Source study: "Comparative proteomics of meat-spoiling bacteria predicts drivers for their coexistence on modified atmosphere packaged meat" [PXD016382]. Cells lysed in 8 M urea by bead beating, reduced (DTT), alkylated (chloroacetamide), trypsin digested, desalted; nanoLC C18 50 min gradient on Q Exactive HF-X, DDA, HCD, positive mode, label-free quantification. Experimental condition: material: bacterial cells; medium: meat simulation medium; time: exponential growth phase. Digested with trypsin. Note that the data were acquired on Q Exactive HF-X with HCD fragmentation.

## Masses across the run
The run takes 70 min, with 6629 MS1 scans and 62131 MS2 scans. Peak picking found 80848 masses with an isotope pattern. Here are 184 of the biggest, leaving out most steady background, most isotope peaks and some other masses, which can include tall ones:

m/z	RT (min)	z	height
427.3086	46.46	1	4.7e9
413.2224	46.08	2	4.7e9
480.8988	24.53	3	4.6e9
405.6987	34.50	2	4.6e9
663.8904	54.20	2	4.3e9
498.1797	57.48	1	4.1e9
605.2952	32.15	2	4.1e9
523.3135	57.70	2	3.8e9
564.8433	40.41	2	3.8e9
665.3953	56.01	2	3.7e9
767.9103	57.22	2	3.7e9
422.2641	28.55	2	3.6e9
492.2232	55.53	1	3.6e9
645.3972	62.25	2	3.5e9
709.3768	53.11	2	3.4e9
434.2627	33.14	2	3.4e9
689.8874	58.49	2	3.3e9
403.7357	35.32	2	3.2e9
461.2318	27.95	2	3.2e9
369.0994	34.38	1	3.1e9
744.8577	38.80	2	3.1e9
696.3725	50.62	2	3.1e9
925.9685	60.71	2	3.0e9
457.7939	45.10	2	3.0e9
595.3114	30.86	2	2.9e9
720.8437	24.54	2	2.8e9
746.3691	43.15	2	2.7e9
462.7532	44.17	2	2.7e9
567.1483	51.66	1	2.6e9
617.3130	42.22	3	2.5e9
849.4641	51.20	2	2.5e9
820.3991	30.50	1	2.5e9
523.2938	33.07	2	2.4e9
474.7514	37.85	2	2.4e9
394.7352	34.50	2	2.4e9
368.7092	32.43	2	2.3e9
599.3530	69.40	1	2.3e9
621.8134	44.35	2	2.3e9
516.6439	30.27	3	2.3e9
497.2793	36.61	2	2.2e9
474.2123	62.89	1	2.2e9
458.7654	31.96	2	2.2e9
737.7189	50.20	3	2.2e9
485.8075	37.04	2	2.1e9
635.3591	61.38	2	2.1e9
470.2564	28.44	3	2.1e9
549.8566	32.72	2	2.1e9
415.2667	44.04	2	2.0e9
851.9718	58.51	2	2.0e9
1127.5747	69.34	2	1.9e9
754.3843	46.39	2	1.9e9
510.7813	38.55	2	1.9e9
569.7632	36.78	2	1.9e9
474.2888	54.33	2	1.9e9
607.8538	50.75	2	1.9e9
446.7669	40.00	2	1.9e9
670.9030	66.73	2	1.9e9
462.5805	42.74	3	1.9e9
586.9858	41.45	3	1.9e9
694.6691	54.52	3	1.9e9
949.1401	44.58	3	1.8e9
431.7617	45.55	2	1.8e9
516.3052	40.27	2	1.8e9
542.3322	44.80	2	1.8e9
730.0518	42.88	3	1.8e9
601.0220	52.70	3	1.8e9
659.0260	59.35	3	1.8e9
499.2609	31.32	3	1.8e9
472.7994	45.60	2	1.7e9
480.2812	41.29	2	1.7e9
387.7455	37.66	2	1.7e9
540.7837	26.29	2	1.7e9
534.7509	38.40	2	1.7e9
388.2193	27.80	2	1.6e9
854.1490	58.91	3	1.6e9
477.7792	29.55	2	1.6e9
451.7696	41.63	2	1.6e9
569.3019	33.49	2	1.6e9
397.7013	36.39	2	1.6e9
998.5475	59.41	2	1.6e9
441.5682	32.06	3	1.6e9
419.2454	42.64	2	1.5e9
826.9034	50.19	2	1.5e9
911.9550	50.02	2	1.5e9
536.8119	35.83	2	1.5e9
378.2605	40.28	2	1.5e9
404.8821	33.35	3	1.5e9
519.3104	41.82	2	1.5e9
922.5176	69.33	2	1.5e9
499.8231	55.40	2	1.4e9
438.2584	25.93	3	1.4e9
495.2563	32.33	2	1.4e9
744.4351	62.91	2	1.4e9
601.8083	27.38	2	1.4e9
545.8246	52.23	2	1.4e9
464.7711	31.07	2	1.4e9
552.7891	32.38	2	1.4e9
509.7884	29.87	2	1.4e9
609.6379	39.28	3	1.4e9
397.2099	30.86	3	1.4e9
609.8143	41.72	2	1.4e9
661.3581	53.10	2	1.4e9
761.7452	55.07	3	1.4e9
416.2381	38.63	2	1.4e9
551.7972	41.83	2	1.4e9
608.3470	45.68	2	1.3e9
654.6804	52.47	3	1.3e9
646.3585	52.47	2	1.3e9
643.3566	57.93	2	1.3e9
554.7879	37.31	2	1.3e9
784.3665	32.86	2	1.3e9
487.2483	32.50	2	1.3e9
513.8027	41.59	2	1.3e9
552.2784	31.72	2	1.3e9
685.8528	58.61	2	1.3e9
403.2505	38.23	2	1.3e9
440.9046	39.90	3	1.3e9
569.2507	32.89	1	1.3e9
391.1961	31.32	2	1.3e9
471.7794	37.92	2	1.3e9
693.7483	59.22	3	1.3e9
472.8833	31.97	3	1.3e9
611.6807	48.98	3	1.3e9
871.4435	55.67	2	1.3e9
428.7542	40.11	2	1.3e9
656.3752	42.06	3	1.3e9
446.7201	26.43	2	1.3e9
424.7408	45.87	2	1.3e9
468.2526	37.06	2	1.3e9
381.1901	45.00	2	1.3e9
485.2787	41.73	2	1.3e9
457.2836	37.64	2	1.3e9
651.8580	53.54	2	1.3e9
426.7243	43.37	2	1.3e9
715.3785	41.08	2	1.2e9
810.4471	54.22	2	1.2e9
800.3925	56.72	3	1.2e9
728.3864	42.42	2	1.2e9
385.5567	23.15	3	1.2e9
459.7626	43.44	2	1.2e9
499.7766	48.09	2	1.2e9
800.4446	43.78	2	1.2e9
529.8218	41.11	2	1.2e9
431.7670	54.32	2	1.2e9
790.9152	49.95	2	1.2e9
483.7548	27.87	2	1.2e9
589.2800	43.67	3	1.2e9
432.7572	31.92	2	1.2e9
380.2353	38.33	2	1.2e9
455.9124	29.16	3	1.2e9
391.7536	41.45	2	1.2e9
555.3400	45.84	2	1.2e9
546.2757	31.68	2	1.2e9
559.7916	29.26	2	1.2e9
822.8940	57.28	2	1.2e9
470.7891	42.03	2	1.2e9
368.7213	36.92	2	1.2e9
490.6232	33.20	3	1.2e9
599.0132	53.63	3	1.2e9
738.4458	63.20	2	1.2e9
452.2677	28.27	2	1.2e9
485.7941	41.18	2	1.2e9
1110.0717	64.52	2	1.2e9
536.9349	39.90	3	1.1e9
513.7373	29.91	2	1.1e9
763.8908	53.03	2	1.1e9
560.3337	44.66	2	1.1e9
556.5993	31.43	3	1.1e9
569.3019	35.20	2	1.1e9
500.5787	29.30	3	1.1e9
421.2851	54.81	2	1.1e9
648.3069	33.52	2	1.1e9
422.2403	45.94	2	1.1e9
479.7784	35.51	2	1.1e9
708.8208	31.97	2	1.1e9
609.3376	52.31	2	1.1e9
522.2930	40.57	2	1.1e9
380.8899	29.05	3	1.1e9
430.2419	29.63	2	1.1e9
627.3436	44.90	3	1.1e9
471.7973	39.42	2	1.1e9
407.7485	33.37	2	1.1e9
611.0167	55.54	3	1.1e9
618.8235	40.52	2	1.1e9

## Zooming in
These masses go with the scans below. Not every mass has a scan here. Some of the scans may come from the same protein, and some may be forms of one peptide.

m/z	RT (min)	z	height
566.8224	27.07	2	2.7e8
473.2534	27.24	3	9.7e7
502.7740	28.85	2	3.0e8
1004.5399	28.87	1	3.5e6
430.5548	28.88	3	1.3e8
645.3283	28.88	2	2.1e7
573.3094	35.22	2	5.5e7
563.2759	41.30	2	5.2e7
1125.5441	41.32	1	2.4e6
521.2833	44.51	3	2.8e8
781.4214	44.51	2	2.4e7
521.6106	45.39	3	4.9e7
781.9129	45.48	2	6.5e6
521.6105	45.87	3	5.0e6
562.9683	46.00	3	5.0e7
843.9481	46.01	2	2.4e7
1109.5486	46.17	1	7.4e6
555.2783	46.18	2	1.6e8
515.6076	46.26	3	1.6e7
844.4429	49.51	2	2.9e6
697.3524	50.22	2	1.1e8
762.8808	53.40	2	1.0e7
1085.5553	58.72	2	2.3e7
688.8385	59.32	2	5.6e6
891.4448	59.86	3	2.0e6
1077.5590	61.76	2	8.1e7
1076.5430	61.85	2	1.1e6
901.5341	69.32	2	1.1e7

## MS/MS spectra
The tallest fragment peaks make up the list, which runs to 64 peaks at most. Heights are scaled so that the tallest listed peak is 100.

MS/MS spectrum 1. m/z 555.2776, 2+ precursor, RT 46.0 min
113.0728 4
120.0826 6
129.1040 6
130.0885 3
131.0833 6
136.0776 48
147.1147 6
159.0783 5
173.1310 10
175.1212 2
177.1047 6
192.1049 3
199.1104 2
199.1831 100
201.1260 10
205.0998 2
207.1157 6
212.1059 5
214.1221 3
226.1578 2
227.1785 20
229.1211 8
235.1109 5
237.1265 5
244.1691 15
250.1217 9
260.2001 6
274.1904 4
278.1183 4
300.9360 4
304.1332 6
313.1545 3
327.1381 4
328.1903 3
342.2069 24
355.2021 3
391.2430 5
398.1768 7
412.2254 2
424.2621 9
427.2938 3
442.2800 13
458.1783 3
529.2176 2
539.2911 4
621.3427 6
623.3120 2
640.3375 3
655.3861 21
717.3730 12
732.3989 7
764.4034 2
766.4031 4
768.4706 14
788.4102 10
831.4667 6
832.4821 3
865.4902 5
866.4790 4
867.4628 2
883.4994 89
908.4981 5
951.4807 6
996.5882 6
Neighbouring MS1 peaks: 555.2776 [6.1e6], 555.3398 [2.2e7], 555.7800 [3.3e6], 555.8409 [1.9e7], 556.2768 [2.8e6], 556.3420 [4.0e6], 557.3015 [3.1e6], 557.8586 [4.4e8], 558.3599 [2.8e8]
ID: GTYAYYMLK [high, 99%]
Fragment annotation: 129.1040 y1-H2O | 130.0885 y1-NH3 | 131.0833 a2 | 136.0776 imm. Y | 147.1147 y1 | 159.0783 b2 | 260.2001 y2 | 304.1332 b3-H2O | 391.2430 y3 | 717.3730 y5 | 788.4102 y6 | 951.4807 y7
Probable second peptide in the scan: LIDIVNPTPK (2+, m/z 555.34): 227.1785 b2 | 244.1691 y2 | 342.2069 b3 | 655.3861 y6 | 768.4706 y7 | 883.4994 y8 | 996.5882 y9

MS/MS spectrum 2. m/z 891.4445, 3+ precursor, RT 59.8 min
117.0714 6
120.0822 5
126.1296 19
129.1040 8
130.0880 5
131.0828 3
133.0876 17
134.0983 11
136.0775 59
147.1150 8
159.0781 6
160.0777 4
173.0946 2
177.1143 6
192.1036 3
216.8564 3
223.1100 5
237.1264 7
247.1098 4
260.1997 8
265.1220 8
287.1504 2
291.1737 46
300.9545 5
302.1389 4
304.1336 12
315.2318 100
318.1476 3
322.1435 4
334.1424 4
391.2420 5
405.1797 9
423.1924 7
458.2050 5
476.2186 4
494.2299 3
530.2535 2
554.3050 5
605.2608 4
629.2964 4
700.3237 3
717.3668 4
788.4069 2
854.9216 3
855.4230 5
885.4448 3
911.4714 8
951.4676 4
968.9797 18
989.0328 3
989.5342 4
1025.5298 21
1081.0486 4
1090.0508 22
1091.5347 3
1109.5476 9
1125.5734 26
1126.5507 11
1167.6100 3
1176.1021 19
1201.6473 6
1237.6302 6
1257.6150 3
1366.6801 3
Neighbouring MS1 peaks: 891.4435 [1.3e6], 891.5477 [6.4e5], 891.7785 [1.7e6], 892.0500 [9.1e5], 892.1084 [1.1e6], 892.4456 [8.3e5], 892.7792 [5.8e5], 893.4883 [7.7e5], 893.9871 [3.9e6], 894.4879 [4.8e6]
Relative to scan 1, this peptide measures about 1562.77 Da heavier. Shared peaks include scan 1's y1, y2, y3, y5, y6 and y7.
ID: ASYTAEIDLNDLEKGTYAYYMLK [high, 99%]
Fragment annotation: 129.1040 y1-H2O | 130.0880 y1-NH3 | 131.0828 a2 | 136.0775 imm. Y | 147.1150 y1 | 159.0781 b2 | 173.0946 internal TA | 237.1264 internal YT-CO | 247.1098 internal YT-H2O | 260.1997 y2 | 265.1220 internal YT | 302.1389 internal TAE | 304.1336 b3-H2O | 322.1435 b3 | 391.2420 y3 | 405.1797 b4-H2O | 423.1924 b4 | 476.2186 b5-H2O | 494.2299 b5 | 554.3050 y4 | 605.2608 b6-H2O | 717.3668 y5 | 788.4069 y6 | 854.9216 y14 2+ | 855.4230 y14 2+ M+1 | 885.4448 precursor-H2O 3+ | 911.4714 y15 2+ | 951.4676 y7 | 968.9797 y16 2+ | 1025.5298 y17 2+ | 1081.0486 y18-H2O 2+ | 1090.0508 y18 2+ | 1091.5347 y9-H2O | 1109.5476 y9 | 1125.5734 y19 2+ | 1176.1021 y20 2+ | 1237.6302 y10 | 1257.6150 y21 2+ | 1366.6801 y11

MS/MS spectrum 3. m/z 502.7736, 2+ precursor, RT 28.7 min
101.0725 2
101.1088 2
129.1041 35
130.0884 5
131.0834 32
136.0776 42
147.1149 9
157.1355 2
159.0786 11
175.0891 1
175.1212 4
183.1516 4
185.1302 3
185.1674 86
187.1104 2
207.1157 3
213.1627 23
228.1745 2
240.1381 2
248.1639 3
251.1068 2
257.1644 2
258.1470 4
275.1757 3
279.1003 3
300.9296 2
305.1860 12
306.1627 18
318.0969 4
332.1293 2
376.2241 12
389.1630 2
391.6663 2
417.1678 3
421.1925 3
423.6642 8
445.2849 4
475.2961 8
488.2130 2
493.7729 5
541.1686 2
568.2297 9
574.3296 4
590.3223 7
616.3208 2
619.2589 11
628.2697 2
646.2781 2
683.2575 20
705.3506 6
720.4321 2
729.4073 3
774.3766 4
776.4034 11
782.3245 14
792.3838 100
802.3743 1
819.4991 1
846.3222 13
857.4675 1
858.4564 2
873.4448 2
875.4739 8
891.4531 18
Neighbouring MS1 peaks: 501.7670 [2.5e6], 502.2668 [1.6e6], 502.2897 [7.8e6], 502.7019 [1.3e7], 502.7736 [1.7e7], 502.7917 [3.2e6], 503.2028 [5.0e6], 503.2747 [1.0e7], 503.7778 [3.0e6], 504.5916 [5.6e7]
ID: IVSDDVAGTK [high, 99%]
Fragment annotation: 101.1088 imm. K | 129.1041 y1-H2O | 130.0884 y1-NH3 | 147.1149 y1 | 185.1674 a2 | 187.1104 internal VS | 213.1627 b2 | 248.1639 y2 | 305.1860 y3 | 318.0969 internal SDD | 376.2241 y4 | 417.1678 internal VSDD | 475.2961 y5 | 493.7729 precursor-H2O 2+ | 590.3223 y6 | 705.3506 y7 | 774.3766 y8-H2O | 792.3838 y8 | 873.4448 y9-H2O | 891.4531 y9
Probable second peptide in the scan: SAYDM[Oxidation]DMR (2+, m/z 502.70): 159.0786 b2 | 175.1212 y1 | 306.1627 y2 | 421.1925 y3 | 568.2297 y4 | 683.2575 y5 | 846.3222 y6

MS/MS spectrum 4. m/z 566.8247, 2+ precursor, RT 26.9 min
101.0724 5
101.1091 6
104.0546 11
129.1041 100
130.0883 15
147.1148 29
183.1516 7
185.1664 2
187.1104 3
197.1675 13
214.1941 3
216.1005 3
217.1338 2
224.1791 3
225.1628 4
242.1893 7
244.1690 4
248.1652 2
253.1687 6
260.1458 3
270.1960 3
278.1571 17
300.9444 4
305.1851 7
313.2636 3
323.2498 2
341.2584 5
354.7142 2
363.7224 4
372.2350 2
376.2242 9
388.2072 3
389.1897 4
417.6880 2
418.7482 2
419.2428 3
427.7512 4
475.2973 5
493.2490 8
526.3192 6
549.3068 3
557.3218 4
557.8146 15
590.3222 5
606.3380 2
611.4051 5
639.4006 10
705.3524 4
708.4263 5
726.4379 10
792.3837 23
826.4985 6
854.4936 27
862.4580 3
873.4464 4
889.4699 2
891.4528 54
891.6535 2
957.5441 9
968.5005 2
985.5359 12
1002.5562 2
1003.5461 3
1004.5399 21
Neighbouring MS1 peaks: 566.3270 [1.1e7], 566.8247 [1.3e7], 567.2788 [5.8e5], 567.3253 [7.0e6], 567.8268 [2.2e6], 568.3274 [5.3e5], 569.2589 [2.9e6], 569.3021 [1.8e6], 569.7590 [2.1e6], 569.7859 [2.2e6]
Against scan 3, this peptide measures about 128.10 Da heavier. Shared peaks include scan 3's y2, y3, y4, y5, y6, y7, y8 and y9. Moved by the same mass: scan 3's b2 to 341.2584 (b3 here).
ID: KIVSDDVAGTK [high, 99%]
Fragment annotation: 101.1091 a1 | 129.1041 y1-H2O | 130.0883 y1-NH3 | 147.1148 y1 | 214.1941 a2 | 224.1791 b2-H2O | 225.1628 b2-NH3 | 242.1893 b2 | 248.1652 y2 | 305.1851 y3 | 313.2636 a3 | 323.2498 b3-H2O | 341.2584 b3 | 376.2242 y4 | 475.2973 y5 | 557.8146 precursor-H2O 2+ | 590.3222 y6 | 705.3524 y7 | 792.3837 y8 | 873.4464 y9-H2O | 891.4528 y9 | 1004.5399 y10
Probable second peptide in the scan: IRQQLSQMK (2+, m/z 566.33): 270.1960 b2 | 278.1571 y2 | 493.2490 y4 | 526.3192 b4 | 606.3380 y5 | 639.4006 b5 | 726.4379 b6 | 854.4936 b7 | 862.4580 y7 | 985.5359 b8

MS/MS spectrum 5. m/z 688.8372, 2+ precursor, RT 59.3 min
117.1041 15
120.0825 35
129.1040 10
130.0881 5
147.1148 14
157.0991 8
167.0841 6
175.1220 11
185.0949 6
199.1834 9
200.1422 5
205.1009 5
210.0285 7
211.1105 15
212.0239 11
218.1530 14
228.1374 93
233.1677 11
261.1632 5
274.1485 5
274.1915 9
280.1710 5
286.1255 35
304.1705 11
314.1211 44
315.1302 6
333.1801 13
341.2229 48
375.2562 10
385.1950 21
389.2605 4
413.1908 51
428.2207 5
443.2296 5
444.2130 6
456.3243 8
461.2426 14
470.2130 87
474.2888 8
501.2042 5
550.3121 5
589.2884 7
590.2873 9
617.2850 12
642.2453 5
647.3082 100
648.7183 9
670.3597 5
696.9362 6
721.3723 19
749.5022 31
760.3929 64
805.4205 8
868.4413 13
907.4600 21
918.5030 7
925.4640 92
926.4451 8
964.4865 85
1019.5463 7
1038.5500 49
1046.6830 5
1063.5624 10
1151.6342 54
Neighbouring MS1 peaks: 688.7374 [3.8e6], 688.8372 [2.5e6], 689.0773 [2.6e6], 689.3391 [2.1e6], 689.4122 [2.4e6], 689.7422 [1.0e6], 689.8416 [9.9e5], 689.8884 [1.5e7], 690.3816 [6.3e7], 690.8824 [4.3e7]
ID: C[Pyro-carbamidomethyl]GIVGFIGEQDAK [medium, 70%]
Fragment annotation: 120.0825 imm. F | 129.1040 y1-H2O | 130.0881 y1-NH3 | 147.1148 y1 | 157.0991 internal VG | 200.1422 y2-H2O | 205.1009 internal GF | 218.1530 y2 | 233.1677 internal FI-CO | 261.1632 internal FI | 286.1255 a3 | 304.1705 internal VGF | 314.1211 b3 | 333.1801 y3 | 385.1950 a4 | 413.1908 b4 | 428.2207 internal IGEQ | 443.2296 y4-H2O | 444.2130 y4-NH3 | 461.2426 y4 | 470.2130 b5 | 589.2884 a6 | 590.2873 y5 | 617.2850 b6 | 647.3082 y6 | 760.3929 y7 | 907.4600 y8 | 964.4865 y9 | 1063.5624 y10

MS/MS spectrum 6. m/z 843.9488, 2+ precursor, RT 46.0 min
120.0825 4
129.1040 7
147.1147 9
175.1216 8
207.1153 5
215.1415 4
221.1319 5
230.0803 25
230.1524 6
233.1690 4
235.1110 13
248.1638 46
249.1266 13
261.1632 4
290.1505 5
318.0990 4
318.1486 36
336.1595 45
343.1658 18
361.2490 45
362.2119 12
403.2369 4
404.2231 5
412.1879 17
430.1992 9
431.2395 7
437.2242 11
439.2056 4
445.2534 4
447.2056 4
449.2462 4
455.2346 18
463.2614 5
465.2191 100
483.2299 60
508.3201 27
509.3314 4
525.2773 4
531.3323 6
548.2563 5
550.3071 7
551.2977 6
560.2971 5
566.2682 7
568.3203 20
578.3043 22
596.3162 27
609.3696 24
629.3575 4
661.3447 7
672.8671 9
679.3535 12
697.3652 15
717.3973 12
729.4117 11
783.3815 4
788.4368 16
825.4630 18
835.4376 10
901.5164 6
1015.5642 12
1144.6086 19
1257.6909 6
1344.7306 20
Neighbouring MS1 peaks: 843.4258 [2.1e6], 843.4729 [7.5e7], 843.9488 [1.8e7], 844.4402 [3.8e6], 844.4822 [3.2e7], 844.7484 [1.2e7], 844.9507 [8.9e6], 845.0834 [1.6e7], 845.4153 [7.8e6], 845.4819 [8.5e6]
ID: NDISIENLAGEKIDR [high, 99%]
Fragment annotation: 175.1216 y1 | 230.0803 b2 | 290.1505 y2 | 343.1658 b3 | 403.2369 y3 | 412.1879 b4-H2O | 430.1992 b4 | 525.2773 b5-H2O | 531.3323 y4 | 629.3575 y11 2+ | 672.8671 y12 2+ | 717.3973 y6 | 729.4117 y13 2+ | 788.4368 y7 | 835.4376 precursor-NH3 2+ | 901.5164 y8 | 1015.5642 y9 | 1144.6086 y10 | 1257.6909 y11 | 1344.7306 y12

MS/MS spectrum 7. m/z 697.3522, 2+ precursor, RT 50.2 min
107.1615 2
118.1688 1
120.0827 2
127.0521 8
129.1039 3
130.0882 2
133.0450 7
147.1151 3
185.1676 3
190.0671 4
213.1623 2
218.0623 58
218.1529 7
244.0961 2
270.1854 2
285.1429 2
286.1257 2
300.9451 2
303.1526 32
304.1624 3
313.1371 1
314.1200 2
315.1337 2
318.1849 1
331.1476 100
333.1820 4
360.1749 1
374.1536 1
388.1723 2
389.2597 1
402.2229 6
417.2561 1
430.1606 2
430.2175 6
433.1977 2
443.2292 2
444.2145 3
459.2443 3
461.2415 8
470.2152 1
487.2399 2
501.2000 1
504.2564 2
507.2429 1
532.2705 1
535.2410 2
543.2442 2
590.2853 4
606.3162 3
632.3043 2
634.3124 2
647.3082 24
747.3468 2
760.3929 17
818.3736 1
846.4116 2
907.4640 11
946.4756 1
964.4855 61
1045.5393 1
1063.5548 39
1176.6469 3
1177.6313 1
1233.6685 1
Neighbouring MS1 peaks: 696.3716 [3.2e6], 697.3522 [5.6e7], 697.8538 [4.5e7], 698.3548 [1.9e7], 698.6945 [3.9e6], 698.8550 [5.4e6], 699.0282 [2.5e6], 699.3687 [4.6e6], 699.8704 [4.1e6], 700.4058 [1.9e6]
ID: C[Carbamidomethyl]GIVGFIGEQDAK [high, 99%]
Fragment annotation: 120.0827 imm. F | 129.1039 y1-H2O | 130.0882 y1-NH3 | 133.0450 a1 | 147.1151 y1 | 185.1676 internal IV-CO | 190.0671 a2 | 213.1623 internal IV | 218.0623 b2 | 218.1529 y2 | 244.0961 internal QD | 270.1854 internal GIV | 303.1526 a3 | 313.1371 b3-H2O | 315.1337 internal GEQ | 318.1849 internal GFI | 331.1476 b3 | 333.1820 y3 | 402.2229 a4 | 417.2561 internal IVGF | 430.1606 internal GEQD | 430.2175 b4 | 443.2292 y4-H2O | 444.2145 y4-NH3 | 459.2443 a5 | 461.2415 y4 | 487.2399 b5 | 590.2853 y5 | 606.3162 a6 | 634.3124 b6 | 647.3082 y6 | 760.3929 y7 | 907.4640 y8 | 946.4756 y9-H2O | 964.4855 y9 | 1045.5393 y10-H2O | 1063.5548 y10 | 1176.6469 y11 | 1233.6685 y12

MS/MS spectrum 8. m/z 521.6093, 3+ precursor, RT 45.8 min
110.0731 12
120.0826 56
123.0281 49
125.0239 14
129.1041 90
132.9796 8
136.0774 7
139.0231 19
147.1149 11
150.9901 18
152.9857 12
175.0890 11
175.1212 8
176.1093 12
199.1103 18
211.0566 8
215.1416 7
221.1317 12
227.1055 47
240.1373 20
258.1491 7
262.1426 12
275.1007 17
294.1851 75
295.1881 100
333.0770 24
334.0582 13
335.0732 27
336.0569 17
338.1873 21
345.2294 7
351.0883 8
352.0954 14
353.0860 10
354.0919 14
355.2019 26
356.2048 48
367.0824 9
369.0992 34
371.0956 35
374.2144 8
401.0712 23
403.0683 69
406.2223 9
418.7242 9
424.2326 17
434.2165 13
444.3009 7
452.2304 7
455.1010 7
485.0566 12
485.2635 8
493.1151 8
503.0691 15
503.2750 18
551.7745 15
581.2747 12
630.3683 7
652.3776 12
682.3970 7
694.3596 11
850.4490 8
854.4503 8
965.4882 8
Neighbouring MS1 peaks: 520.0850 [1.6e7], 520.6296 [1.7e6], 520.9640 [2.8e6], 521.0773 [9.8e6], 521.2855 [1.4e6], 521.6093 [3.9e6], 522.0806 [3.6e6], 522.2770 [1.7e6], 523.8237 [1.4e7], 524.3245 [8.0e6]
ID: FTLVHN[Deamidated]GVIENYR [fairly high, 85%]
Fragment annotation: 110.0731 imm. H | 120.0826 imm. F | 136.0774 imm. Y | 175.1212 y1 | 221.1317 a2 | 338.1873 y2 | 434.2165 y3-H2O | 452.2304 y3 | 551.7745 y9 2+ | 581.2747 y4 | 694.3596 y5 | 850.4490 y7 | 965.4882 y8

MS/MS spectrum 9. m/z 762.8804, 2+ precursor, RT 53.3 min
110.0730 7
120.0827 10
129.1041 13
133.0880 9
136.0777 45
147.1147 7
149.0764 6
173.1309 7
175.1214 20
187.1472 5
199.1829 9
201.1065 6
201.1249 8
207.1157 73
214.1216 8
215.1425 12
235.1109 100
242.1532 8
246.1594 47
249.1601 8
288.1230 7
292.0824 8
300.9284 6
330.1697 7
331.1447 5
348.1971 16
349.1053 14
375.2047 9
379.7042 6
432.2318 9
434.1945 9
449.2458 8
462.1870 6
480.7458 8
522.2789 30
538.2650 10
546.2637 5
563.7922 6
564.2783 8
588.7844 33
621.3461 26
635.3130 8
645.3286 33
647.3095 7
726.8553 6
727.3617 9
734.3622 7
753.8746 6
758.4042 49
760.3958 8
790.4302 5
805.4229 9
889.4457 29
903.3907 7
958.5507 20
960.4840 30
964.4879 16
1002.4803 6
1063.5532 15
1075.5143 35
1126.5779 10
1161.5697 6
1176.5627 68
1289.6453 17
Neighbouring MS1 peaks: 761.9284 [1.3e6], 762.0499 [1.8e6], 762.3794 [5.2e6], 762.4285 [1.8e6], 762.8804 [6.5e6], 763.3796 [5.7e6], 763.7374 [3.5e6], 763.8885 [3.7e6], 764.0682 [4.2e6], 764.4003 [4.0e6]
ID: AYITDAMHVFEAR via the M+1 peak [fairly high, 90%]
Fragment annotation: 110.0730 imm. H | 120.0827 imm. F | 136.0777 imm. Y | 175.1214 y1 | 187.1472 internal IT-CO | 207.1157 a2 | 215.1425 internal IT | 235.1109 b2 | 246.1594 y2 | 288.1230 internal TDA | 330.1697 internal ITD | 348.1971 b3 | 375.2047 y3 | 379.7042 y6 2+ | 449.2458 b4 | 480.7458 y8 2+ | 522.2789 y4 | 538.2650 y9 2+ | 546.2637 b5-H2O | 564.2783 b5 | 588.7844 y10 2+ | 621.3461 y5 | 635.3130 b6 | 645.3286 y11 2+ | 726.8553 y12 2+ | 727.3617 y12 2+ M+1 | 758.4042 y6 | 889.4457 y7 | 960.4840 y8 | 1002.4803 b9 | 1075.5143 y9 | 1176.5627 y10 | 1289.6453 y11

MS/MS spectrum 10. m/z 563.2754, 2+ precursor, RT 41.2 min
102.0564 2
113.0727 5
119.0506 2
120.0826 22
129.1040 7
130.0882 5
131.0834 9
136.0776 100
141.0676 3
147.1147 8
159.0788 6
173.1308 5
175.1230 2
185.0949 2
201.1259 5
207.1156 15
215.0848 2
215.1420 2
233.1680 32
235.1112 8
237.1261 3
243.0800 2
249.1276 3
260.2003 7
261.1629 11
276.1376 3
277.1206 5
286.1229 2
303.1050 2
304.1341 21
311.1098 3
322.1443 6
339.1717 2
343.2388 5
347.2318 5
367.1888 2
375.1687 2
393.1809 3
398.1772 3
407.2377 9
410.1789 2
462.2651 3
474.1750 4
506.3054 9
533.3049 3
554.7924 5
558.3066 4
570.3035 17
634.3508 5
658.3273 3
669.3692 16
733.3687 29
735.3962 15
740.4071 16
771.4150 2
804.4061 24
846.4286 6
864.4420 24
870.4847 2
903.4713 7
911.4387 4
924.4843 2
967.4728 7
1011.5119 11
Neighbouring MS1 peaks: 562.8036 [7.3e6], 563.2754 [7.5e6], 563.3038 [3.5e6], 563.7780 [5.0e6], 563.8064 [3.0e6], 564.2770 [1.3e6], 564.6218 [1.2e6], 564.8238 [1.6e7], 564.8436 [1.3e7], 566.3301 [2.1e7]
Against scan 1, the neutral mass is about 16.00 Da heavier. The peaks in common include that scan's b2, y1 and y2. Shifted by that mass: that scan's y3 to 407.2377, y5 to 733.3687, y6 to 804.4061, y7 to 967.4728.
ID: GTYAYYM[Oxidation]LK [high, 99%]
Fragment annotation: 129.1040 y1-H2O | 130.0882 y1-NH3 | 131.0834 a2 | 136.0776 imm. Y | 141.0676 b2-H2O | 147.1147 y1 | 159.0788 b2 | 207.1156 internal YA-CO | 235.1112 internal YA | 260.2003 y2 | 304.1341 b3-H2O | 311.1098 internal YM[Oxidation] | 322.1443 b3 | 343.2388 y3-CH4SO | 367.1888 y5 2+ | 375.1687 b4-H2O | 393.1809 b4 | 398.1772 internal YAY | 407.2377 y3 | 474.1750 internal YYM[Oxidation] | 506.3054 y4-CH4SO | 570.3035 y4 | 669.3692 y5-CH4SO | 733.3687 y5 | 740.4071 y6-CH4SO | 804.4061 y6 | 903.4713 y7-CH4SO | 967.4728 y7

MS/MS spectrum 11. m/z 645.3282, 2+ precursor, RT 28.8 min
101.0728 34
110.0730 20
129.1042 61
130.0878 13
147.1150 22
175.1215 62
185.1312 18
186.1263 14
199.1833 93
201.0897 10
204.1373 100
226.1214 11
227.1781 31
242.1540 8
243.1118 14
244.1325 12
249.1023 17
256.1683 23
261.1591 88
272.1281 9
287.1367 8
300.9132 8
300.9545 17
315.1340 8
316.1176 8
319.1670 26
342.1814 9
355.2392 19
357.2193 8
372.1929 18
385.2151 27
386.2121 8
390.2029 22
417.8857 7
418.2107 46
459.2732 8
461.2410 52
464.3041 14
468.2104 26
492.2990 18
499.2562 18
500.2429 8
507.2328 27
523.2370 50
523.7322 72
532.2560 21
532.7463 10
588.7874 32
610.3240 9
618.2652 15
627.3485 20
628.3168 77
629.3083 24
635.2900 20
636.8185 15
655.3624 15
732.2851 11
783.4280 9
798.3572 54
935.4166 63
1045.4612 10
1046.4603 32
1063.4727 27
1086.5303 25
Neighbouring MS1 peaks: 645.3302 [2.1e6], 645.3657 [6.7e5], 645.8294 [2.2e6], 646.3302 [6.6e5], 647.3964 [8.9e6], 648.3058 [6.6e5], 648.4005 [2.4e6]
ID: IIQHYQGMDGK [high, 99%]
Fragment annotation: 101.0728 imm. Q | 110.0730 imm. H | 129.1042 y1-H2O | 130.0878 y1-NH3 | 147.1150 y1 | 186.1263 y2-H2O | 199.1833 a2 | 204.1373 y2 | 227.1781 b2 | 242.1540 internal IQ | 319.1670 y3 | 355.2392 b3 | 464.3041 a4 | 468.2104 y8 2+ | 492.2990 b4 | 507.2328 y5 | 523.2370 y9-H2O 2+ | 523.7322 y9-NH3 2+ | 588.7874 y10 2+ | 618.2652 y6-NH3 | 635.2900 y6 | 636.8185 precursor-NH3 2+ | 655.3624 b5 | 783.4280 b6 | 798.3572 y7 | 935.4166 y8 | 1045.4612 y9-H2O | 1046.4603 y9-NH3 | 1063.4727 y9 | 1086.5303 b9

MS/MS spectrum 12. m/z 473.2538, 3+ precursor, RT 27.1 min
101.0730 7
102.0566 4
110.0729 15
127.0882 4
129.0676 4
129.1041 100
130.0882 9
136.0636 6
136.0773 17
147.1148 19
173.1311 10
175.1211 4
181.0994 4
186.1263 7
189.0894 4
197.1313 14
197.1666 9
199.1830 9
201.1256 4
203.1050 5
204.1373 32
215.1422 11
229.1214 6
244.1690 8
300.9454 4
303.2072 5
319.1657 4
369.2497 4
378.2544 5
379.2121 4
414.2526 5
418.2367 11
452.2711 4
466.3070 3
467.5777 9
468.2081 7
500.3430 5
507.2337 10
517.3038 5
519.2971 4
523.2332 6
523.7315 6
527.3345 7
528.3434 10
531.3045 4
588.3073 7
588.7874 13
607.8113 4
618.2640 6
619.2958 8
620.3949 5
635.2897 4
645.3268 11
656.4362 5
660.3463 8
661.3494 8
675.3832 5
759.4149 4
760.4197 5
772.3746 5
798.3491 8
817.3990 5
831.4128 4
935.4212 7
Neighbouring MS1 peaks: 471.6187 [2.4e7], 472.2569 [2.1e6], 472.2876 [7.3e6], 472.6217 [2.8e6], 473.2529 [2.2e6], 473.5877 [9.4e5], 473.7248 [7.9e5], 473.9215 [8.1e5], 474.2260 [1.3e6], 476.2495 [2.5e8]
Against scan 11, this peptide measures about 128.10 Da heavier. Shared peaks include scan 11's y2, y3, y5, y6, y7, y8, y8 2+ and y10 2+. Moved by the same mass: scan 11's b4 to 620.3949 (b5 here).
ID: KIIQHYQGMDGK [high, 99%]
Fragment annotation: 101.0730 imm. Q | 110.0729 imm. H | 129.1041 y1-H2O | 130.0882 y1-NH3 | 136.0773 imm. Y | 147.1148 y1 | 186.1263 y2-H2O | 204.1373 y2 | 319.1657 y3 | 379.2121 internal IQH | 466.3070 b4-NH3 | 467.5777 precursor-NH3 3+ | 468.2081 y8 2+ | 507.2337 y5 | 523.2332 y9-H2O 2+ | 523.7315 y9-NH3 2+ | 588.7874 y10 2+ | 607.8113 b10 2+ | 618.2640 y6-NH3 | 620.3949 b5 | 635.2897 y6 | 645.3268 y11 2+ | 798.3491 y7 | 935.4212 y8

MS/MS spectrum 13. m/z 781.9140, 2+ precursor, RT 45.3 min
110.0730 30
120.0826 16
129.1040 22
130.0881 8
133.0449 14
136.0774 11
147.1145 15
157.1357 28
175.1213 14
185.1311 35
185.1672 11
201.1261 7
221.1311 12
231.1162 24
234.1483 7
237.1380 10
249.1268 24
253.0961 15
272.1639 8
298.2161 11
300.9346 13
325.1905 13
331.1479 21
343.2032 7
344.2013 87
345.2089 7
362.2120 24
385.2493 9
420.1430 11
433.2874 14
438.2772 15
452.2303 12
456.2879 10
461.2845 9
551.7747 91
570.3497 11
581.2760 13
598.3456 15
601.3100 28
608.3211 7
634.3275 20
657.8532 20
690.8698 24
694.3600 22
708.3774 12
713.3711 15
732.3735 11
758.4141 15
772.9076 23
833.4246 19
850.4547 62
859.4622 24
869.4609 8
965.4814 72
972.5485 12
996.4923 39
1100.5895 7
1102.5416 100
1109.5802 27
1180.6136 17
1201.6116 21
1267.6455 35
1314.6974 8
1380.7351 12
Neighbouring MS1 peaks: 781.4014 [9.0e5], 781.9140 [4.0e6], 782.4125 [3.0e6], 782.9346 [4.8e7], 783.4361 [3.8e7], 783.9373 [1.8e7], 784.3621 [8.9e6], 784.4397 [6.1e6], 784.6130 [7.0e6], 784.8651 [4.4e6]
Same neutral mass as scan 8, in a different charge state and at about the same time. Shared peaks include that scan's y1, y3, y4, y5, y7, y8 and y9 2+.
ID: FTLVHN[Deamidated]GVIENYR [high, 99%]
Fragment annotation: 110.0730 imm. H | 120.0826 imm. F | 136.0774 imm. Y | 175.1213 y1 | 221.1311 a2 | 231.1162 b2-H2O | 237.1380 internal VH | 249.1268 b2 | 253.0961 internal HN[Deamidated] | 344.2013 b3-H2O | 362.2120 b3 | 433.2874 a4 | 452.2303 y3 | 461.2845 b4 | 551.7747 y9 2+ | 570.3497 a5 | 581.2760 y4 | 598.3456 b5 | 601.3100 y10 2+ | 657.8532 y11 2+ | 694.3600 y5 | 708.3774 y12 2+ | 713.3711 b6 | 772.9076 precursor-H2O 2+ | 833.4246 y7-NH3 | 850.4547 y7 | 869.4609 b8 | 965.4814 y8 | 1102.5416 y9 | 1201.6116 y10 | 1314.6974 y11

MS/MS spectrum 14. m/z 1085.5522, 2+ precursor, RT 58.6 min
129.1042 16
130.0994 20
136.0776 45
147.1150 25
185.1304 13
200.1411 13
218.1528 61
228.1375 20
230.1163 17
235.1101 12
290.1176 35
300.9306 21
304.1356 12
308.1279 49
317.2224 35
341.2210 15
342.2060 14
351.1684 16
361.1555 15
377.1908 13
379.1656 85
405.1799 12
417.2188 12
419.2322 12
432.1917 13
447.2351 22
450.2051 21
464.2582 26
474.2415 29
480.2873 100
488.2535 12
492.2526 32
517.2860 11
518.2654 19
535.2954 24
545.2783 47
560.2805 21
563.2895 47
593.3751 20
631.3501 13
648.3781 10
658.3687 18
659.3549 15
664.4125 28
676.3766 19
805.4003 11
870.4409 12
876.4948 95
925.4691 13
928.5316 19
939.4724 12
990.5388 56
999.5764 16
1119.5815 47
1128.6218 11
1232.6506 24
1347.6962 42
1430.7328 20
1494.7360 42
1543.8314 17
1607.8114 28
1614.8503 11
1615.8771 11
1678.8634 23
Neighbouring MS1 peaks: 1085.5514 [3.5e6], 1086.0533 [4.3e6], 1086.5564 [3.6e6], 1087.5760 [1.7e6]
ID: GSYALALM[Oxidation]DLENPDAIYVAK [high, 99%]
Fragment annotation: 129.1042 y1-H2O | 136.0776 imm. Y | 147.1150 y1 | 185.1304 internal AL | 200.1411 y2-H2O | 218.1528 y2 | 235.1101 internal YA | 290.1176 b3-H2O | 308.1279 b3 | 317.2224 y3 | 351.1684 a4 | 361.1555 b4-H2O | 379.1656 b4 | 419.2322 internal YALA | 464.2582 a5 | 474.2415 b5-H2O | 480.2873 y4 | 492.2526 b5 | 535.2954 a6 | 545.2783 b6-H2O | 560.2805 internal PDAIY | 563.2895 b6 | 593.3751 y5 | 648.3781 a7 | 658.3687 b7-H2O | 664.4125 y6 | 676.3766 b7 | 805.4003 b8-H2O | 876.4948 y8 | 990.5388 y9 | 1119.5815 y10 | 1347.6962 y12 | 1430.7328 y13-CH4SO | 1494.7360 y13 | 1607.8114 y14 | 1614.8503 y15-CH4SO | 1678.8634 y15

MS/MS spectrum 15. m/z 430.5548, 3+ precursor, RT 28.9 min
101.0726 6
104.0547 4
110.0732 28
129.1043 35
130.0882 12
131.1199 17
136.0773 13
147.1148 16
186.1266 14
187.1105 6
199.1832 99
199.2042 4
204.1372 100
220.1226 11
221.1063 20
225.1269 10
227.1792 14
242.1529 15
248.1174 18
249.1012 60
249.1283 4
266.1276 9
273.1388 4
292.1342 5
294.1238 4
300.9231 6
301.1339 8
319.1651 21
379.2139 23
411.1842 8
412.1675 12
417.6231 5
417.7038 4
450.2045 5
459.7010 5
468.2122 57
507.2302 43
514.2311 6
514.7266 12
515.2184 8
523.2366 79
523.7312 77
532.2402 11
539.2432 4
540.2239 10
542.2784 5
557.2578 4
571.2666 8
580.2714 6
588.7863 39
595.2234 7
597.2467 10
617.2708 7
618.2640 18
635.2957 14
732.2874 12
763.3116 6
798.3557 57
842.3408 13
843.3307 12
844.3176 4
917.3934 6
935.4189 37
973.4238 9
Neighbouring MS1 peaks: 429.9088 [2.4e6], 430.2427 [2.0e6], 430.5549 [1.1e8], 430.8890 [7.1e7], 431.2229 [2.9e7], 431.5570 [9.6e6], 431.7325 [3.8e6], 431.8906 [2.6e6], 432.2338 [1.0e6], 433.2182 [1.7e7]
Same neutral mass as scan 11, in a different charge state and at about the same time. Recurring here: scan 11's y2, y3, y5, y6, y7, y8, y8 2+ and y10 2+.
ID: IIQHYQGMDGK [high, 99%]
Fragment annotation: 101.0726 imm. Q | 104.0547 imm. M | 110.0732 imm. H | 129.1043 y1-H2O | 130.0882 y1-NH3 | 136.0773 imm. Y | 147.1148 y1 | 186.1266 y2-H2O | 187.1105 y2-NH3 | 199.1832 a2 | 204.1372 y2 | 227.1792 b2 | 242.1529 internal IQ | 266.1276 internal QH | 273.1388 internal HY-CO | 292.1342 internal YQ | 301.1339 internal HY | 319.1651 y3 | 379.2139 internal IQH | 450.2045 y4 | 459.7010 y8-NH3 2+ | 468.2122 y8 2+ | 507.2302 y5 | 523.2366 y9-H2O 2+ | 523.7312 y9-NH3 2+ | 532.2402 y9 2+ | 542.2784 internal IQHY | 557.2578 internal QHYQ | 580.2714 y10-NH3 2+ | 588.7863 y10 2+ | 618.2640 y6-NH3 | 635.2957 y6 | 798.3557 y7 | 935.4189 y8

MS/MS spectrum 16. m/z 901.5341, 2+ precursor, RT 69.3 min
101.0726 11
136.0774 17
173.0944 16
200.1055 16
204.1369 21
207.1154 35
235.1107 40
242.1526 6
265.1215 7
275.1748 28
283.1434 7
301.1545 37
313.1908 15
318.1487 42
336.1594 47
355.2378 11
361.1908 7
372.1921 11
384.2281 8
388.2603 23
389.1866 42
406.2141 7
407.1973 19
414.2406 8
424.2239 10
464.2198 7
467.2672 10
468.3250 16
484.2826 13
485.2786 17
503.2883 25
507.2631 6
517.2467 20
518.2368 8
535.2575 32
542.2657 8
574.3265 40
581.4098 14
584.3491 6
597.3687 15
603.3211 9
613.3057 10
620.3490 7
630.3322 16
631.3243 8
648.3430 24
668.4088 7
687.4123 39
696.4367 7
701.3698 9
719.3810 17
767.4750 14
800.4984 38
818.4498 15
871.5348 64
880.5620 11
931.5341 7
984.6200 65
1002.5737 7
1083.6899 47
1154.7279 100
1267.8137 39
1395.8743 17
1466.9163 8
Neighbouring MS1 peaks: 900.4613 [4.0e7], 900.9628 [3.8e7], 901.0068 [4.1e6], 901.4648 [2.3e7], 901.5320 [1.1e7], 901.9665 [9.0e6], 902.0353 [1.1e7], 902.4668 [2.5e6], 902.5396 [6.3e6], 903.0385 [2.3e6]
ID: AYTAQIAVLAVLADVVGK [fairly high, 95%]
Fragment annotation: 101.0726 imm. Q | 136.0774 imm. Y | 173.0944 internal TA | 200.1055 internal AQ | 204.1369 y2 | 207.1154 a2 | 235.1107 b2 | 242.1526 internal QI | 265.1215 internal YT | 283.1434 internal TAQ-H2O | 301.1545 internal TAQ | 313.1908 internal AQI | 318.1487 b3-H2O | 336.1594 b3 | 355.2378 internal AVLA | 384.2281 internal AQIA | 389.1866 b4-H2O | 407.1973 b4 | 414.2406 internal TAQI | 464.2198 internal YTAQ | 507.2631 a5 | 517.2467 b5-H2O | 535.2575 b5 | 620.3490 a6 | 630.3322 b6-H2O | 648.3430 b6 | 701.3698 b7-H2O | 719.3810 b7 | 800.4984 y8 | 818.4498 b8 | 871.5348 y9 | 931.5341 b9 | 984.6200 y10 | 1002.5737 b10 | 1083.6899 y11 | 1154.7279 y12 | 1267.8137 y13 | 1395.8743 y14 | 1466.9163 y15

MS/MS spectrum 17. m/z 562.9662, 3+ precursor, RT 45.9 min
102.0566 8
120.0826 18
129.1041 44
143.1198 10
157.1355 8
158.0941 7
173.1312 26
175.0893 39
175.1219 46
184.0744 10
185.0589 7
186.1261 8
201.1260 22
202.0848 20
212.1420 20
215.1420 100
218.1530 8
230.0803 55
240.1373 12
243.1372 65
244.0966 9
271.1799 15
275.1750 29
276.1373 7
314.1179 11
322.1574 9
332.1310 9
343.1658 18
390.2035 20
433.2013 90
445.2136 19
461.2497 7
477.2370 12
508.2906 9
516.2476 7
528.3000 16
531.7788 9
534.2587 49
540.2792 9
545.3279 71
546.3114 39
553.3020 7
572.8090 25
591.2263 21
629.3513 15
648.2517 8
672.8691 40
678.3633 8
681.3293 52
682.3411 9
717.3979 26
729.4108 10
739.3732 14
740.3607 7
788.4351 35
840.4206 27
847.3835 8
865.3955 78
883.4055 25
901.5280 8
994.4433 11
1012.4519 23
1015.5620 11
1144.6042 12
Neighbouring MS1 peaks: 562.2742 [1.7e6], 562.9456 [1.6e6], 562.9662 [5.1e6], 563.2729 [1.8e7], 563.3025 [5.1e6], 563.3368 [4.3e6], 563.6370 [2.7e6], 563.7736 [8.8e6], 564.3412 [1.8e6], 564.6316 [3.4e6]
Same neutral mass as scan 6, in a different charge state and at about the same time. Shared peaks include that scan's y6, y7, y8, y9, y10, y11 2+, y12 2+ and y13 2+.
ID: NDISIENLAGEKIDR [high, 99%]
Fragment annotation: 102.0566 imm. E | 158.0941 y1-NH3 | 175.1219 y1 | 202.0848 a2 | 230.0803 b2 | 343.1658 b3 | 508.2906 y9 2+ | 572.8090 y10 2+ | 629.3513 y11 2+ | 672.8691 y12 2+ | 717.3979 y6 | 729.4108 y13 2+ | 788.4351 y7 | 901.5280 y8 | 1015.5620 y9 | 1144.6042 y10

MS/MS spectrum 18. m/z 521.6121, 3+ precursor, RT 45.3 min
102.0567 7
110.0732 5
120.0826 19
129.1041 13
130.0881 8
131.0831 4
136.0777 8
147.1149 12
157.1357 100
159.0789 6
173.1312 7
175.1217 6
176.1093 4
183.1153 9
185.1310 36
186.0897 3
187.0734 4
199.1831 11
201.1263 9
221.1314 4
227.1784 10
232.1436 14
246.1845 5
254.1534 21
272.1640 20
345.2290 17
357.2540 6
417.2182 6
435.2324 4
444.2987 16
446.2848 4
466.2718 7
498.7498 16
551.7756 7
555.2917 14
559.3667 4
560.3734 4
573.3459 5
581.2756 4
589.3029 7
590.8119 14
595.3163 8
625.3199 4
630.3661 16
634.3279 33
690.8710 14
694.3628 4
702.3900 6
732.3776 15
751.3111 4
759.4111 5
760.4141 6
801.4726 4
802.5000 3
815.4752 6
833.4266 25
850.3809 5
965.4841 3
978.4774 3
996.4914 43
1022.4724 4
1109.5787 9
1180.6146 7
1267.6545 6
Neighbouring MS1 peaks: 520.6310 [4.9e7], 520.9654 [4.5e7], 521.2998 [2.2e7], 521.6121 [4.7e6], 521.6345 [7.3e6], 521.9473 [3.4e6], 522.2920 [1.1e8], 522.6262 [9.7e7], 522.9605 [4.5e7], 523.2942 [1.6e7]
ID: FTLVHN[Deamidated]GVIENYR [low, 40%]
Fragment annotation: 102.0567 imm. E | 110.0732 imm. H | 120.0826 imm. F | 136.0777 imm. Y | 175.1217 y1 | 221.1314 a2 | 417.2182 y7-NH3 2+ | 435.2324 b8 2+ | 551.7756 y9 2+ | 581.2756 y4 | 694.3628 y5 | 833.4266 y7-NH3 | 965.4841 y8

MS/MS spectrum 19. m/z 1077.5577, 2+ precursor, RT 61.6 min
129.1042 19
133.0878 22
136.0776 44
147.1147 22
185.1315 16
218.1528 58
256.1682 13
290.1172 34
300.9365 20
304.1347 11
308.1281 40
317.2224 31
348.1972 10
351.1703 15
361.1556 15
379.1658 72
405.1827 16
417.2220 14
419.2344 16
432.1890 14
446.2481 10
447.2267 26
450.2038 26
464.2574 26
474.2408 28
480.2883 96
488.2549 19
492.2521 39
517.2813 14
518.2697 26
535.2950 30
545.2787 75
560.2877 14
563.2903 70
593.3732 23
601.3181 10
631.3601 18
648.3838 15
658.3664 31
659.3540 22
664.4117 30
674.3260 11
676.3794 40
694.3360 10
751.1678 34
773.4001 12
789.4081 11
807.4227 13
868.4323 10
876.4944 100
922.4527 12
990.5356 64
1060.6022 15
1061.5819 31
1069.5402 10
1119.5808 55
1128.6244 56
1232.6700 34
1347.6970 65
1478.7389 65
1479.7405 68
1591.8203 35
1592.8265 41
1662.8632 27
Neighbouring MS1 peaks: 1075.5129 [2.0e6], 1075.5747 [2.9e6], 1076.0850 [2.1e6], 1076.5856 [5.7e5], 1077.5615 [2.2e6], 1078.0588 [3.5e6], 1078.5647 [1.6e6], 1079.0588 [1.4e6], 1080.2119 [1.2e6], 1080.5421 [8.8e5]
Relative to scan 14, this peptide measures about 15.99 Da lighter. Recurring here: that scan's y3, y4, y5, y6, y8, y9, y10 and y12. Moved by the same mass: scan 14's y13 to 1478.7389, y14 to 1591.8203, y15 to 1662.8632.
ID: GSYALALMDLENPDAIYVAK [high, 99%]
Fragment annotation: 129.1042 y1-H2O | 136.0776 imm. Y | 147.1147 y1 | 185.1315 internal AL | 218.1528 y2 | 256.1682 internal ALA | 290.1172 b3-H2O | 308.1281 b3 | 317.2224 y3 | 348.1972 internal YAL | 351.1703 a4 | 361.1556 b4-H2O | 379.1658 b4 | 419.2344 internal YALA | 464.2574 a5 | 474.2408 b5-H2O | 480.2883 y4 | 492.2521 b5 | 535.2950 a6 | 545.2787 b6-H2O | 563.2903 b6 | 593.3732 y5 | 648.3838 a7 | 658.3664 b7-H2O | 664.4117 y6 | 676.3794 b7 | 789.4081 b8-H2O | 807.4227 b8 | 876.4944 y8 | 922.4527 b9 | 990.5356 y9 | 1119.5808 y10 | 1232.6700 y11 | 1347.6970 y12 | 1478.7389 y13 | 1479.7405 y13 M+1 | 1591.8203 y14 | 1592.8265 y14 M+1 | 1662.8632 y15

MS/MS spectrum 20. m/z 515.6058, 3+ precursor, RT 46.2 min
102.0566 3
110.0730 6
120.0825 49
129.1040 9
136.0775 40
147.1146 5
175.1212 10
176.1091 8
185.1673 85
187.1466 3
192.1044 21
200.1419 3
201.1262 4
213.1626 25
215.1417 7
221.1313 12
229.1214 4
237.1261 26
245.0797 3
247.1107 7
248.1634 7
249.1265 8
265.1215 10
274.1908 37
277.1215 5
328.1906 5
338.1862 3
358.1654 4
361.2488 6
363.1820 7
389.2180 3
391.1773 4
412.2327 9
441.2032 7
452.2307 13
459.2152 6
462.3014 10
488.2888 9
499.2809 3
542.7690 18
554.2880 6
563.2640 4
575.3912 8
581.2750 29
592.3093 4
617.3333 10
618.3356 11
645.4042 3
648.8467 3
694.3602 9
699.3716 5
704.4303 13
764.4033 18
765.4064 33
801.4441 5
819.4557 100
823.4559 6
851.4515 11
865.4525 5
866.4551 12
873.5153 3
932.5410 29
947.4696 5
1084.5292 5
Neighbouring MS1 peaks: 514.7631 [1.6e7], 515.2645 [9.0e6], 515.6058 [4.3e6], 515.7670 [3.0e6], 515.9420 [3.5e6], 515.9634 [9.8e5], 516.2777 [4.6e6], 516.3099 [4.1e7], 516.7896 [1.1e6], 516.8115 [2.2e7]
Compared with scan 8, this peptide measures about 18.01 Da lighter. Recurring here: that scan's y1, y2, y3, y4 and y5. Shifted by that mass, divided by the ion's charge: that scan's y8 to 947.4696, y9 2+ to 542.7690.
ID: FTLVHN[Ammonia-loss]GVIENYR [medium, 70%]
Fragment annotation: 102.0566 imm. E | 110.0730 imm. H | 120.0825 imm. F | 136.0775 imm. Y | 175.1212 y1 | 221.1313 a2 | 249.1265 b2 | 338.1862 y2 | 391.1773 internal VHN[Ammonia-loss]G | 452.2307 y3 | 542.7690 y9 2+ | 563.2640 y4-H2O | 581.2750 y4 | 592.3093 y10 2+ | 648.8467 y11 2+ | 694.3602 y5 | 699.3716 y12 2+ | 823.4559 a8 | 851.4515 b8 | 947.4696 y8 | 1084.5292 y9

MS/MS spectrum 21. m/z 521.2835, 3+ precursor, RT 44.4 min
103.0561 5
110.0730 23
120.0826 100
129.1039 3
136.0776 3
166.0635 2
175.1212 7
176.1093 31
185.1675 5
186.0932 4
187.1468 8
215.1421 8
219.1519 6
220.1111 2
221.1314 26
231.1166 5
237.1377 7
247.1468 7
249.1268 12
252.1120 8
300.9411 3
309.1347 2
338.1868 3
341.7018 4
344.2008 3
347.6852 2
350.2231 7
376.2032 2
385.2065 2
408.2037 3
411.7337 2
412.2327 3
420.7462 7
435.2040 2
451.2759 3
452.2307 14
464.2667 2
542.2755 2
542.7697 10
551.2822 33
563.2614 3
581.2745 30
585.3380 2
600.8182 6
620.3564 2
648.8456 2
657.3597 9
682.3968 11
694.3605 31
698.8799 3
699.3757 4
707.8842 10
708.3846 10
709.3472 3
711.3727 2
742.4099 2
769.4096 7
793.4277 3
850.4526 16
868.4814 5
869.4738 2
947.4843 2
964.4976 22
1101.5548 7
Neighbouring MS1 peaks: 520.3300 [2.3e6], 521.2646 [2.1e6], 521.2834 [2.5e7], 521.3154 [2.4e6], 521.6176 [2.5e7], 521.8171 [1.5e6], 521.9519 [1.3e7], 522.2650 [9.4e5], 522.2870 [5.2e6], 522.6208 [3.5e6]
Compared with scan 8, the neutral mass is about 0.98 Da lighter. Recurring here: that scan's y1, y2, y3, y4, y5 and y7. Moved by the same mass, divided by the ion's charge: scan 8's y8 to 964.4976, y9 2+ to 551.2822.
ID: FTLVHNGVIENYR [high, 99%]
Fragment annotation: 110.0730 imm. H | 120.0826 imm. F | 136.0776 imm. Y | 175.1212 y1 | 187.1468 internal TL-CO | 215.1421 internal TL | 221.1314 a2 | 231.1166 b2-H2O | 237.1377 internal VH | 249.1268 b2 | 252.1120 internal HN | 309.1347 internal HNG | 338.1868 y2 | 344.2008 b3-H2O | 347.6852 y5 2+ | 350.2231 internal LVH | 376.2032 b7-H2O 2+ | 385.2065 b7 2+ | 408.2037 internal VHNG | 435.2040 y3-NH3 | 452.2307 y3 | 464.2667 internal LVHN | 542.2755 y9-H2O 2+ | 542.7697 y9-NH3 2+ | 551.2822 y9 2+ | 563.2614 y4-H2O | 581.2745 y4 | 600.8182 y10 2+ | 648.8456 y11-NH3 2+ | 657.3597 y11 2+ | 694.3605 y5 | 698.8799 y12-H2O 2+ | 699.3757 y12-NH3 2+ | 707.8842 y12 2+ | 708.3846 y12 2+ M+1 | 769.4096 b7 | 793.4277 y6 | 850.4526 y7 | 868.4814 b8 | 964.4976 y8 | 1101.5548 y9

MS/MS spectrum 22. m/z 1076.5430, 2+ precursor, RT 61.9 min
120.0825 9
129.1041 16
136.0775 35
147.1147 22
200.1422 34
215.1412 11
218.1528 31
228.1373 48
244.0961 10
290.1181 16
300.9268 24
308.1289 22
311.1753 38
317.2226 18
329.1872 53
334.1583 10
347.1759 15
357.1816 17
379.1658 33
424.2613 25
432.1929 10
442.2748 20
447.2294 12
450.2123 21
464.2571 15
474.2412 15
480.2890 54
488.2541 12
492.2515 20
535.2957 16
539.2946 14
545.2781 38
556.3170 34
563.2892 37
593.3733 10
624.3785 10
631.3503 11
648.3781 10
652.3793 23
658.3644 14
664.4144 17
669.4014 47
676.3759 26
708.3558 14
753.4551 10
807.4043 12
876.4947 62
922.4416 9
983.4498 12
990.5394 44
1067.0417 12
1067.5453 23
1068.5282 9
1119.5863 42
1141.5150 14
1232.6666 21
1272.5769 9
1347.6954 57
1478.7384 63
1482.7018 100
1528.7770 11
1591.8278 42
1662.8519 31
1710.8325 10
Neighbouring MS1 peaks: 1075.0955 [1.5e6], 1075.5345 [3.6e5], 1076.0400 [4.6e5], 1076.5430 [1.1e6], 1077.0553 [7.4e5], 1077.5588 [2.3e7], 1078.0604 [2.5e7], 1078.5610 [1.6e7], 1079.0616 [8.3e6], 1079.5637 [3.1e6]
ID: unassigned

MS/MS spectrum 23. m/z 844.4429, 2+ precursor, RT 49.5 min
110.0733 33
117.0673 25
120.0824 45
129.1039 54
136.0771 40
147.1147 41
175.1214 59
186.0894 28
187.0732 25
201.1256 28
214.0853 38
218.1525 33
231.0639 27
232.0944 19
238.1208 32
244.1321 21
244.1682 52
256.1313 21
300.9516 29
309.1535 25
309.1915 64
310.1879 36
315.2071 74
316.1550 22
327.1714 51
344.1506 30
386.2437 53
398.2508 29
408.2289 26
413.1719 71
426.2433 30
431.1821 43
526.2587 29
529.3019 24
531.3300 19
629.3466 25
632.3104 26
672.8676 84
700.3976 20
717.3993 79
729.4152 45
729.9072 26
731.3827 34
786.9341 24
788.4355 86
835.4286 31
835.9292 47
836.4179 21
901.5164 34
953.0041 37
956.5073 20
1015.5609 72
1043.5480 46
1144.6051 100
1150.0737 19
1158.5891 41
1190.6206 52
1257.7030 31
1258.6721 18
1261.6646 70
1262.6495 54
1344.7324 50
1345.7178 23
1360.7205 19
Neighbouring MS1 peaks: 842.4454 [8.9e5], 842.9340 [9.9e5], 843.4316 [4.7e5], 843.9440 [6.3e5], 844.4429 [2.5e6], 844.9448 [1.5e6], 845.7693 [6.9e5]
Compared with scan 6, this peptide measures about 0.99 Da heavier. Shared peaks include scan 6's y8, y9, y10, y11, y11 2+, y12, y12 2+ and y13 2+. Moved by the same mass: scan 6's b2 to 231.0639, b3 to 344.1506, b4 to 431.1821.
ID: N[Deamidated]DISIENLAGEKIDR [high, 99%]
Fragment annotation: 175.1214 y1 | 231.0639 b2 | 316.1550 a3 | 344.1506 b3 | 413.1719 b4-H2O | 431.1821 b4 | 526.2587 b5-H2O | 531.3300 y4 | 629.3466 y11 2+ | 672.8676 y12 2+ | 717.3993 y6 | 729.4152 y13 2+ | 786.9341 y14 2+ | 788.4355 y7 | 835.4286 precursor-H2O 2+ | 835.9292 precursor-NH3 2+ | 901.5164 y8 | 1015.5609 y9 | 1144.6051 y10 | 1257.7030 y11 | 1344.7324 y12

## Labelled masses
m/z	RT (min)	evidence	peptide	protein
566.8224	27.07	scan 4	KIVSDDVAGTK	glmS
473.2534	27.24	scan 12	KIIQHYQGMDGK	glmS
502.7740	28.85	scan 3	IVSDDVAGTK	glmS
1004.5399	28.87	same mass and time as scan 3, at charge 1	IVSDDVAGTK	glmS
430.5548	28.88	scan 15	IIQHYQGMDGK	glmS
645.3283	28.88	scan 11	IIQHYQGMDGK	glmS
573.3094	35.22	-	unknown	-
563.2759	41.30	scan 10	GTYAYYM[Oxidation]LK	glmS
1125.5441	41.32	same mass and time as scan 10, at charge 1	GTYAYYM[Oxidation]LK	glmS
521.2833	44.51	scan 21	FTLVHNGVIENYR	glmS
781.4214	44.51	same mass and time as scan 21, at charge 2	FTLVHNGVIENYR	glmS
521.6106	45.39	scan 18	FTLVHN[Deamidated]GVIENYR (only a guess)	glmS, if the peptide is right
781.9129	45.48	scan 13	FTLVHN[Deamidated]GVIENYR	glmS
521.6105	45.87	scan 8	FTLVHN[Deamidated]GVIENYR	glmS
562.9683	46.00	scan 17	NDISIENLAGEKIDR	glmS
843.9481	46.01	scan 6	NDISIENLAGEKIDR	glmS
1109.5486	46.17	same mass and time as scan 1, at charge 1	GTYAYYMLK	glmS
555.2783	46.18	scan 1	GTYAYYMLK	glmS
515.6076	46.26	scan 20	FTLVHN[Ammonia-loss]GVIENYR (uncertain)	glmS, if the peptide is right
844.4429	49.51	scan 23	N[Deamidated]DISIENLAGEKIDR	glmS
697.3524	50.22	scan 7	C[Carbamidomethyl]GIVGFIGEQDAK	glmS
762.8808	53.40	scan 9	AYITDAMHVFEAR via the M+1 peak	pepF
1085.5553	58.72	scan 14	GSYALALM[Oxidation]DLENPDAIYVAK	glmS
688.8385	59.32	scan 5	C[Pyro-carbamidomethyl]GIVGFIGEQDAK (uncertain)	glmS, if the peptide is right
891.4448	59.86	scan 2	ASYTAEIDLNDLEKGTYAYYMLK	glmS
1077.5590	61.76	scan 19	GSYALALMDLENPDAIYVAK	glmS
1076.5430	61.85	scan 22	unknown	-
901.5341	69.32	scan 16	AYTAQIAVLAVLADVVGK	a variant or close relative of glmS

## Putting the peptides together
- Scans 1, 2, 3, 4, 6, 7, 8, 10, 11, 12, 13, 14, 15, 16, 17, 19, 21 and 23: 11 peptides of Glutamine--fructose-6-phosphate aminotransferase [isomerizing] (glmS, A0AAW9JYT9) or of its close relatives. Scans 5, 18 and 20 may belong here too.